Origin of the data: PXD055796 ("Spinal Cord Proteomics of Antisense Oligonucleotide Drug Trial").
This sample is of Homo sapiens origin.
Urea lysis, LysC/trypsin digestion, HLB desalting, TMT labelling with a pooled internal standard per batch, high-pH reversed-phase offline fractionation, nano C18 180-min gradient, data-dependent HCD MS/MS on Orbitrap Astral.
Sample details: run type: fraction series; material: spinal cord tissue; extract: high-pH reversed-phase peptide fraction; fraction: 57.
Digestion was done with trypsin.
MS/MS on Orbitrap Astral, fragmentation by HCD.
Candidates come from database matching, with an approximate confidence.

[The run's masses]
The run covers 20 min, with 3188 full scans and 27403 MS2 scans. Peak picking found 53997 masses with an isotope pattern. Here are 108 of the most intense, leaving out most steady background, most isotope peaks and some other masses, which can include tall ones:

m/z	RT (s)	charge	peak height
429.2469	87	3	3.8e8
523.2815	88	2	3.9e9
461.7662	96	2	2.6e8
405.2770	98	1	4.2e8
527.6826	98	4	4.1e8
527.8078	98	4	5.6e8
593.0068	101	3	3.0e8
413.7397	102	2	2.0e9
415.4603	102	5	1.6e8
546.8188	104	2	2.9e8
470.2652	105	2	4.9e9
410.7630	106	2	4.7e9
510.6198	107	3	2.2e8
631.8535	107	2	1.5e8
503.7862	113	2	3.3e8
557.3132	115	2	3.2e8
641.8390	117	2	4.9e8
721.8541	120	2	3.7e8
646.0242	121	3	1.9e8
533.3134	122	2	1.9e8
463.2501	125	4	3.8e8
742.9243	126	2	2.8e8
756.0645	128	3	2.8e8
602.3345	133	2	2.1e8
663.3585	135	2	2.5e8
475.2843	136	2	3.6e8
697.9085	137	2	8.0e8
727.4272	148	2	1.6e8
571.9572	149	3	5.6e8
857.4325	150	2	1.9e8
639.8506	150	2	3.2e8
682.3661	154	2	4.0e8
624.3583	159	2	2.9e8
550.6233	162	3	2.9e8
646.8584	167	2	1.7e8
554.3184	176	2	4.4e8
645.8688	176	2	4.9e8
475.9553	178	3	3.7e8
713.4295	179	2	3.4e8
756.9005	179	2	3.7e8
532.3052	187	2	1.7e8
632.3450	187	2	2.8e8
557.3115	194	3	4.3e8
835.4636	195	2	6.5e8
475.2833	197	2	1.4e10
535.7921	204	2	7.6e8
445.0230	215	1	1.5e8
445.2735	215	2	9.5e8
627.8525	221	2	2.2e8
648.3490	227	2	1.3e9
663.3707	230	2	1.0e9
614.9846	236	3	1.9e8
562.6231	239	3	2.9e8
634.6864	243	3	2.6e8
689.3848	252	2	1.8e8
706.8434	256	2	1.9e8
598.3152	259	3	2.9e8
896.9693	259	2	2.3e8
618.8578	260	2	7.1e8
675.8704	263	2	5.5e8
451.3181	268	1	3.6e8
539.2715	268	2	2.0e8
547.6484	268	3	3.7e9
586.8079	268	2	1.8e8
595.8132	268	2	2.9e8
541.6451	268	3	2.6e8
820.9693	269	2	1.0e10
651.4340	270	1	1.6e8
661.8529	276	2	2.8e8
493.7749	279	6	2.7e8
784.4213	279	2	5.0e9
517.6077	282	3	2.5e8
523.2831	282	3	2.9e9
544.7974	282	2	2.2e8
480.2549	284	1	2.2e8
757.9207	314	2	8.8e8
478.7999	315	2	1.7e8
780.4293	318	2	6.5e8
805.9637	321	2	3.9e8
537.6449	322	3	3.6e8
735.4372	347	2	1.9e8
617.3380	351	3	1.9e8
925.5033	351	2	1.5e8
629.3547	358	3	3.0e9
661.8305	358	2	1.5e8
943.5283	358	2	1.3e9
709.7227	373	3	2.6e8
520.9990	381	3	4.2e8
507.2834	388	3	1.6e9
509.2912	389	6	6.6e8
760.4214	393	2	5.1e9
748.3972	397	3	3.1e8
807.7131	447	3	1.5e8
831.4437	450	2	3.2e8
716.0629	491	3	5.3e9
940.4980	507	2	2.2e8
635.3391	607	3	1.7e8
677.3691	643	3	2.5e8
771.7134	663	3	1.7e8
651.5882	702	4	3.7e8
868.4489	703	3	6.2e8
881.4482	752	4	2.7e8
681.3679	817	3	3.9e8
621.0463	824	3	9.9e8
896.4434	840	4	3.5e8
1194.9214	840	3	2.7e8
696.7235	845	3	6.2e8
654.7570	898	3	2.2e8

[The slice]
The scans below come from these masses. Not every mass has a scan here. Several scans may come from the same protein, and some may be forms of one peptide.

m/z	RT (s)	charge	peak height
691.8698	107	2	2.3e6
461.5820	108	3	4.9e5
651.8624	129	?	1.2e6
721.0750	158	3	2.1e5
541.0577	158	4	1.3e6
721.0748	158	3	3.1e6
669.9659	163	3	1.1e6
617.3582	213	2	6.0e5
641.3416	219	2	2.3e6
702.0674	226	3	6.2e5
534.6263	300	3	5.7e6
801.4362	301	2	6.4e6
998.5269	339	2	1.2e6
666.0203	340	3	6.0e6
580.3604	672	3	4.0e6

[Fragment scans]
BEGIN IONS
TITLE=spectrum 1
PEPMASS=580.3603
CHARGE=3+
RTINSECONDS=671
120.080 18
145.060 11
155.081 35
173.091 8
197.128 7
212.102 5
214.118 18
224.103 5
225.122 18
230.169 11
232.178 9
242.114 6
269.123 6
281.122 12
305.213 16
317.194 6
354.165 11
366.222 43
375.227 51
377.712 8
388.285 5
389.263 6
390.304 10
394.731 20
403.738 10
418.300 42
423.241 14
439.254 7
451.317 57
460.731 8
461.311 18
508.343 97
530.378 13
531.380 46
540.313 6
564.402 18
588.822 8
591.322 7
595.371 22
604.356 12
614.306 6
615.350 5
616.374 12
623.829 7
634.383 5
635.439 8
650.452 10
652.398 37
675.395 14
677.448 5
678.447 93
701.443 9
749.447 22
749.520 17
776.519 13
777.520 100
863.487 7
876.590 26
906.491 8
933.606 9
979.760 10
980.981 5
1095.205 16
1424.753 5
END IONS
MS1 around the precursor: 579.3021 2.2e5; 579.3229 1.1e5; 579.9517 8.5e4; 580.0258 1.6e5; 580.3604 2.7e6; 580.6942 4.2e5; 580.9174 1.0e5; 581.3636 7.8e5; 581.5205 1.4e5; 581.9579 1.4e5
Ion assignments: 451.317 -> y1 +K[+304.2071]; 508.343 -> y2 +G; 595.371 -> y3 +S; 652.398 -> y4 +G; 749.447 -> y5 +P; 375.227 -> y5(2+); 403.738 -> y6(2+) +G; 863.487 -> y7 +G; 418.300 -> b1 +[+304.2071]-I; 531.380 -> b2 +I; 678.447 -> b3 +F; 777.520 -> b4 +V; 876.590 -> b5 +V; 933.606 -> b6 +G; 634.383 -> y4-18; 366.222 -> y5-18(2+); 394.731 -> y6-18(2+); 423.241 -> y7-18(2+); 390.304 -> a1; 650.452 -> a3; 749.520 -> a4; 145.060 -> int(GS); 155.081 -> int(GP); 212.102 -> int(GGP); 214.118 -> int(VGG); 224.103 -> int(PGS-18); 242.114 -> int(PGS); 269.123 -> int(GGPG); 120.080 -> Imm-F; 305.213 -> whole tag
Shortlist:
* [+304.2071]-IIFVVGGPGSGK[+304.2071]: 99%

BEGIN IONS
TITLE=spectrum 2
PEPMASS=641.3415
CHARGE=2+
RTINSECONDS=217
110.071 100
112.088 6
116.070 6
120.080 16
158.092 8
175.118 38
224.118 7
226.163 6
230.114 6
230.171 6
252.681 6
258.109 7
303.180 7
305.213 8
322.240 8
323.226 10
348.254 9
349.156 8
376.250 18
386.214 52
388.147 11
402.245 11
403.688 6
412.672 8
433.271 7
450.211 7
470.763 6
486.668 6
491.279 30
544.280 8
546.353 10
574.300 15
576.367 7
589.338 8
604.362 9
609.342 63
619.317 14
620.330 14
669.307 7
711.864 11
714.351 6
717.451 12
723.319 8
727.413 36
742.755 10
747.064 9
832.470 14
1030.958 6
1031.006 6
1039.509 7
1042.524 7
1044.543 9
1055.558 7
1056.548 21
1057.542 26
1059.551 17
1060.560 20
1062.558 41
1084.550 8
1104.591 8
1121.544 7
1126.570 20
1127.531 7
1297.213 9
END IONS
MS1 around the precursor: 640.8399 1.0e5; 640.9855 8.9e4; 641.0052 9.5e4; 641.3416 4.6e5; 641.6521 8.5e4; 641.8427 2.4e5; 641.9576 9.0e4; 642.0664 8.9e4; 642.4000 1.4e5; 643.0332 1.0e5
Ion assignments: 175.118 -> y1 +R; 450.211 -> y3 +QM[+15.9949]; 376.250 -> b1 +[+304.2071]-A; 491.279 -> b2 +D; 604.362 -> b3 +I; 832.470 -> b5 +LD; 158.092 -> y1-17; 386.214 -> y3-64; 348.254 -> a1; 576.367 -> a3; 609.342 -> prec-64(2+); 112.088 -> Imm-R-17; 305.213 -> whole tag
Shortlist:
* [+304.2071]-ADILDQM[+15.9949]R: 99%

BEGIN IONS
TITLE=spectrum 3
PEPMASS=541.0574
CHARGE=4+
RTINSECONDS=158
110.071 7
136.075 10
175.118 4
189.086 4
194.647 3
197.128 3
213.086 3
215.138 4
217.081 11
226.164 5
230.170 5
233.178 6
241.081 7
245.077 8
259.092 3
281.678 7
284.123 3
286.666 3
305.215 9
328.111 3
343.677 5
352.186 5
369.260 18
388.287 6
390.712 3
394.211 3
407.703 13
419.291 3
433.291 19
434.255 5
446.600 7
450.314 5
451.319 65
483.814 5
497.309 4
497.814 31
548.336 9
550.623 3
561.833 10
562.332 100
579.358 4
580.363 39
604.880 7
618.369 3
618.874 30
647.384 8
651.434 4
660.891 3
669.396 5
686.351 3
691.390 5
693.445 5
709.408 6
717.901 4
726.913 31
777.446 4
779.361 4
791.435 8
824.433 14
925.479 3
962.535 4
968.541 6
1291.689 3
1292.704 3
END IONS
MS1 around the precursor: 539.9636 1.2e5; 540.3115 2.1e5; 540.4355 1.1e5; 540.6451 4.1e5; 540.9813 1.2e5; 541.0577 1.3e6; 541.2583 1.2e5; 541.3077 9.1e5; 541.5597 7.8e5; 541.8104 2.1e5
Ion assignments: 451.319 -> y1 +K[+304.2071]; 226.164 -> y1(2+); 580.363 -> y2 +E; 709.408 -> y3 +E; 824.433 -> y4 +D; 925.479 -> y5 +T; 369.260 -> b1(2+) +[+304.2071]-K[+304.2071]; 433.291 -> b2(2+) +Q; 497.814 -> b3(2+) +E; 562.332 -> b4(2+) +E; 618.874 -> b5(2+) +L; 669.396 -> b6(2+) +T; 726.913 -> b7(2+) +D; 791.435 -> b8(2+) +E; 281.678 -> y2-18(2+); 691.390 -> y3-18; 660.891 -> b6-17(2+); 717.901 -> b7-18(2+); 189.086 -> int(TD-28); 197.128 -> int(LT-18); 215.138 -> int(LT); 217.081 -> int(TD); 241.081 -> int(EE-18); 245.077 -> int(DE); 259.092 -> int(EE); 305.215 -> whole tag
Shortlist:
* [+304.2071]-K[+304.2071]QEELTDEEK[+304.2071]: 99%

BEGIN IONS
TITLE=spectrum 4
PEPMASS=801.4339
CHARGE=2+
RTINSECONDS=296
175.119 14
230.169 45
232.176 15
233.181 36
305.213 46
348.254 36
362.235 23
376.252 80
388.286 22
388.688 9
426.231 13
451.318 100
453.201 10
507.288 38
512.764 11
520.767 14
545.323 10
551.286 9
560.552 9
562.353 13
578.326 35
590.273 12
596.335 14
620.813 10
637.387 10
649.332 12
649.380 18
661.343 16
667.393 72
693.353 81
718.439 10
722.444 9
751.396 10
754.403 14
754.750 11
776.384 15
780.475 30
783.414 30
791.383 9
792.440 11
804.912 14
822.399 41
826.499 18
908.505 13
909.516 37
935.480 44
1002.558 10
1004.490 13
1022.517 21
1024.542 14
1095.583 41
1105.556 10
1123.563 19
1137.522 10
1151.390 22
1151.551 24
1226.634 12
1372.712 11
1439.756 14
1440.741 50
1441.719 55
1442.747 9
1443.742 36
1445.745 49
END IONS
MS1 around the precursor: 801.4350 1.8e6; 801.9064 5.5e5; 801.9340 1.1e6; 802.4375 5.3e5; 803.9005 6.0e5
Ion assignments: 451.318 -> y1 +K[+304.2071]; 667.393 -> y3 +SE; 780.475 -> y4 +L; 909.516 -> y5 +E; 1024.542 -> y6 +D; 1095.583 -> y7 +A; 1226.634 -> y8 +M; 376.252 -> b1 +[+304.2071]-A; 507.288 -> b2 +M; 578.326 -> b3 +A; 693.353 -> b4 +D; 822.399 -> b5 +E; 935.480 -> b6 +L; 1022.517 -> b7 +S; 1151.551 -> b8 +E; 562.353 -> y2-18; 649.380 -> y3-18; 1004.490 -> b7-18; 348.254 -> a1; 1123.563 -> a8; 792.440 -> prec-18(2+); 305.213 -> whole tag
Shortlist:
* [+304.2071]-AMADELSEK[+304.2071]: 99%

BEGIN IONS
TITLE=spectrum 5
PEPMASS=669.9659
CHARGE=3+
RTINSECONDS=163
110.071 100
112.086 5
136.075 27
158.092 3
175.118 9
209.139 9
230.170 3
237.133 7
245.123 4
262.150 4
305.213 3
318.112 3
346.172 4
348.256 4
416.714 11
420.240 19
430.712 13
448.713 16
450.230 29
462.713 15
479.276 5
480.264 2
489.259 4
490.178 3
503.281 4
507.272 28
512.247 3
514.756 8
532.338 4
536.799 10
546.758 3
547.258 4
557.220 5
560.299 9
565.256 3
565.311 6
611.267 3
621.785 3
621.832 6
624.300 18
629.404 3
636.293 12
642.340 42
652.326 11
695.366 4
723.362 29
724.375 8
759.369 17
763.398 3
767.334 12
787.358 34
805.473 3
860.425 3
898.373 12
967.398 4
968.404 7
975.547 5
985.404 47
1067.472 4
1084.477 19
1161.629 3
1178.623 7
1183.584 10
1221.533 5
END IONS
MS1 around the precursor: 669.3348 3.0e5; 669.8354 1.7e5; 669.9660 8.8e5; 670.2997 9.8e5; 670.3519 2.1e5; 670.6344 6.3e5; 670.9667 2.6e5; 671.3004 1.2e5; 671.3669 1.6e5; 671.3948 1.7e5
Ion assignments: 175.118 -> y1 +R; 262.150 -> y2 +S; 450.230 -> y4 +ST; 565.256 -> y5 +D; 636.293 -> y6 +A; 767.334 -> y7 +M; 898.373 -> y8 +M; 985.404 -> y9 +S; 1084.477 -> y10 +V; 1221.533 -> y11 +H; 611.267 -> y11(2+); 420.240 -> b1 +[+304.2071]-D; 624.300 -> b3 +M[+15.9949]G; 787.358 -> b4 +Y; 462.713 -> b5(2+) +H; 512.247 -> b6(2+) +V; 158.092 -> y1-17; 245.123 -> y2-17; 346.172 -> y3-17; 967.398 -> y9-18; 560.299 -> b3-64; 723.362 -> b4-64; 860.425 -> b5-64; 546.758 -> b7-18(2+); 759.369 -> a4; 209.139 -> int(HV-28); 237.133 -> int(HV); 318.112 -> int(MAD); 110.071 -> Imm-H; 112.086 -> Imm-R-17; 136.075 -> Imm-Y; 305.213 -> whole tag
Shortlist:
* [+304.2071]-DM[+15.9949]GYHVSMMADSTSR: 99%

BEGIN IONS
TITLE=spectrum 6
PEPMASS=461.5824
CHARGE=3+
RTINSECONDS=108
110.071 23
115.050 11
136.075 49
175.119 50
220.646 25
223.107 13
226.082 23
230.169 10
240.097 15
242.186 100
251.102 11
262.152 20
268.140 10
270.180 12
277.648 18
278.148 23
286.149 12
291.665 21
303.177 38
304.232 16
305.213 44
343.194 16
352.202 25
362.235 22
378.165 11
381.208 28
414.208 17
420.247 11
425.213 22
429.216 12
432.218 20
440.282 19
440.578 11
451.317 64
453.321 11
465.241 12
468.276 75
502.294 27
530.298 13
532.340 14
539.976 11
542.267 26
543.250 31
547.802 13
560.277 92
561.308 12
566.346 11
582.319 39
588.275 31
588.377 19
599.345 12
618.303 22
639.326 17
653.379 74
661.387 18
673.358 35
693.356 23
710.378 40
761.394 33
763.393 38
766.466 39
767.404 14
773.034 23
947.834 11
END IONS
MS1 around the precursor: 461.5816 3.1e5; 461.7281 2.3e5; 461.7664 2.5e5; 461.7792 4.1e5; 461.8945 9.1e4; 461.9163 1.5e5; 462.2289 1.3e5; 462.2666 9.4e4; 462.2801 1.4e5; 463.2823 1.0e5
Ion assignments: 175.119 -> y1 +R; 303.177 -> y2 +Q; 432.218 -> y3 +E; 560.277 -> y4 +Q; 673.358 -> y5 +L; 468.276 -> b1 +[+304.2071]-Y; 582.319 -> b2 +N; 710.378 -> b3 +Q; 286.149 -> y2-17; 414.208 -> y3-18; 542.267 -> y4-18; 543.250 -> y4-17; 693.356 -> b3-17; 440.282 -> a1; 136.075 -> Imm-Y; 305.213 -> whole tag
Shortlist:
* [+304.2071]-YNQLQEQR: 99%

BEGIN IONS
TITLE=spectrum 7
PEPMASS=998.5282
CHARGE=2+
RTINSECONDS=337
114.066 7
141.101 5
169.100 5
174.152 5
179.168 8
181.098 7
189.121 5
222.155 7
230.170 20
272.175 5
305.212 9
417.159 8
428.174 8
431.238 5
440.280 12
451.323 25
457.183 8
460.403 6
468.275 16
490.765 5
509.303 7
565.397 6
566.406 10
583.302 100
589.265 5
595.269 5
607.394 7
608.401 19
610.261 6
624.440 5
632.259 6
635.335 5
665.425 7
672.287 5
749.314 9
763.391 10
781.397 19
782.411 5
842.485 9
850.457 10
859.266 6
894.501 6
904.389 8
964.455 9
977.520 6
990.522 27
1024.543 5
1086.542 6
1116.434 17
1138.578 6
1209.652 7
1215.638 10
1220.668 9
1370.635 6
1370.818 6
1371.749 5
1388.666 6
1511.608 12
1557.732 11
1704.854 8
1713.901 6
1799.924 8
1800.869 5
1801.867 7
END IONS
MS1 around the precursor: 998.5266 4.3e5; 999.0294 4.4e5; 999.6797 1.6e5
Ion assignments: 451.323 -> y1 +K[+304.2071]; 608.401 -> y2 +R[+0.9840]; 1215.638 -> y7; 468.275 -> b1 +[+304.2071]-Y; 583.302 -> b2 +D; 781.397 -> b4 +PT; 894.501 -> b5 +I; 1138.578 -> b7 +ED; 1388.666 -> b9 +SY; 763.391 -> b4-18; 1370.635 -> b9-18; 440.280 -> a1; 305.212 -> whole tag
Shortlist:
* [+304.2071]-YDPTIEDSYR[+0.9840]K[+304.2071]: 90%

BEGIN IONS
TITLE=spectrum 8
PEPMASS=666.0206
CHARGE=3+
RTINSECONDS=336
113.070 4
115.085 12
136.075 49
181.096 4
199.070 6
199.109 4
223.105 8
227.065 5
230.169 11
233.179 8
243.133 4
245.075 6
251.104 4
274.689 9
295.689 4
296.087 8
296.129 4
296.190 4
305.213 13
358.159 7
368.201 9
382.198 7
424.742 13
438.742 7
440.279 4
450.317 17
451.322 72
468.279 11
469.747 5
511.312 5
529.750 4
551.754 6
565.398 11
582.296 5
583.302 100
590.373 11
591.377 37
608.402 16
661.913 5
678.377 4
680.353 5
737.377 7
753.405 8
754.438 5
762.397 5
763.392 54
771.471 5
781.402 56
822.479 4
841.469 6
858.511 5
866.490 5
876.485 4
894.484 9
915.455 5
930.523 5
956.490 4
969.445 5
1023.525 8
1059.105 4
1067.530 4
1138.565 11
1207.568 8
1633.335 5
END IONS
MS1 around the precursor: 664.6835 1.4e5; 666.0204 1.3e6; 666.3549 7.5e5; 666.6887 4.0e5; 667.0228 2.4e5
The same neutral mass as scan 7, in a different charge state and at about the same time. Recurring here: scan 7's b1, b2, b4, b5, b7, y1 and y2.
Ion assignments: 451.322 -> y1 +K[+304.2071]; 608.402 -> y2 +R[+0.9840]; 771.471 -> y3 +Y; 468.279 -> b1 +[+304.2071]-Y; 583.302 -> b2 +D; 680.353 -> b3 +P; 781.402 -> b4 +T; 894.484 -> b5 +I; 1023.525 -> b6 +E; 1138.565 -> b7 +D; 591.377 -> y2-17; 296.190 -> y2-17(2+); 754.438 -> y3-17; 841.469 -> y4-17; 956.490 -> y5-17; 763.392 -> b4-18; 876.485 -> b5-18; 1207.568 -> b8-18; 440.279 -> a1; 753.405 -> a4; 866.490 -> a5; 223.105 -> int(SY-28); 227.065 -> int(ED-18); 243.133 -> int(IE); 245.075 -> int(ED); 251.104 -> int(SY); 358.159 -> int(IED); 136.075 -> Imm-Y; 305.213 -> whole tag
Shortlist:
* [+304.2071]-YDPTIEDSYR[+0.9840]K[+304.2071]: 90%

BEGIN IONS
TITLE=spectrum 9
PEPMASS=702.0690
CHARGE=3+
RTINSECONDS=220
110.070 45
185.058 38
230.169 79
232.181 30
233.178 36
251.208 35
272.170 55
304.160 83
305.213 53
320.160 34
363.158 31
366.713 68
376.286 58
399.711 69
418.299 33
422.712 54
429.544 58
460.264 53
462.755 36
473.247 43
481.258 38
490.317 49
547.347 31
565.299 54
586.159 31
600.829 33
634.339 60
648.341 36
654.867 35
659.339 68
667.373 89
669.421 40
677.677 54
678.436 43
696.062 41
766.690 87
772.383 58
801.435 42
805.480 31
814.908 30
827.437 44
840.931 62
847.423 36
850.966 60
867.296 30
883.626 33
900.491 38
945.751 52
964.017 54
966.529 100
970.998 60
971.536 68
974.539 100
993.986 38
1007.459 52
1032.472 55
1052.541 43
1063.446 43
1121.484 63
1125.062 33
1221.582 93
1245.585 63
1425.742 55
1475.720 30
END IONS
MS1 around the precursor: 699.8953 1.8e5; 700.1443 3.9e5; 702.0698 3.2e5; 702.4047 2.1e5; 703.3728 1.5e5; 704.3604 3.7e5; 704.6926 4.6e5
Ion assignments: 883.626 -> y2 +K[+304.2071]K[+304.2071]; 678.436 -> y6(2+); 850.966 -> y9(2+) +DDN[+0.9840]; 634.339 -> b3 +[+304.2071]-VDD; 1007.459 -> b6 +N[+0.9840]EE; 1221.582 -> b8 +TI; 827.437 -> b9(2+) +K[+304.2071]; 669.421 -> y6-18(2+); 376.286 -> a1; 696.062 -> prec-18(3+); 305.213 -> whole tag
Shortlist:
* [+304.2071]-VDDN[+0.9840]EETIK[+304.2071]K[+304.2071]: 90%

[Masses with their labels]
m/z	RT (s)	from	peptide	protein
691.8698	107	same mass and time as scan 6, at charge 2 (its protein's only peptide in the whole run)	[+304.2071]-YNQLQEQR	TSC1 (rests on one peptide)
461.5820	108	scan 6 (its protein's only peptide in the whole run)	[+304.2071]-YNQLQEQR	TSC1 (rests on one peptide)
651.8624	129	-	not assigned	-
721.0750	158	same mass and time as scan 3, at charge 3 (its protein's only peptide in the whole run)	[+304.2071]-K[+304.2071]QEELTDEEK[+304.2071]	RPH3A (rests on one peptide)
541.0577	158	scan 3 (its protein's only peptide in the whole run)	[+304.2071]-K[+304.2071]QEELTDEEK[+304.2071]	RPH3A (rests on one peptide)
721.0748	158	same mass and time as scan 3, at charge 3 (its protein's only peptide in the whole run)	[+304.2071]-K[+304.2071]QEELTDEEK[+304.2071]	RPH3A (rests on one peptide)
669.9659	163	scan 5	[+304.2071]-DM[+15.9949]GYHVSMMADSTSR	ATP6V1A
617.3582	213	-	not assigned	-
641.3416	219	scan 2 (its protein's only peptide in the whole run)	[+304.2071]-ADILDQM[+15.9949]R	ASPA (rests on one peptide)
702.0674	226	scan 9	[+304.2071]-VDDN[+0.9840]EETIK[+304.2071]K[+304.2071]	AK1
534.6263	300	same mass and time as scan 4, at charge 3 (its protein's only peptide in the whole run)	[+304.2071]-AMADELSEK[+304.2071]	CAV1 (rests on one peptide)
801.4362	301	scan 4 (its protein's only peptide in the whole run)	[+304.2071]-AMADELSEK[+304.2071]	CAV1 (rests on one peptide)
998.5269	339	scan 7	[+304.2071]-YDPTIEDSYR[+0.9840]K[+304.2071]	RAP1A (or a close relative)
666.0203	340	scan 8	[+304.2071]-YDPTIEDSYR[+0.9840]K[+304.2071]	RAP1A (or a close relative)
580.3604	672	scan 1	[+304.2071]-IIFVVGGPGSGK[+304.2071]	AK1

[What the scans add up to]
- Scans 1 and 9: 2 peptides of Adenylate kinase isoenzyme 1 (AK1, P00568). These scans cover residues 10-21 and 139-148 of its 194 residues.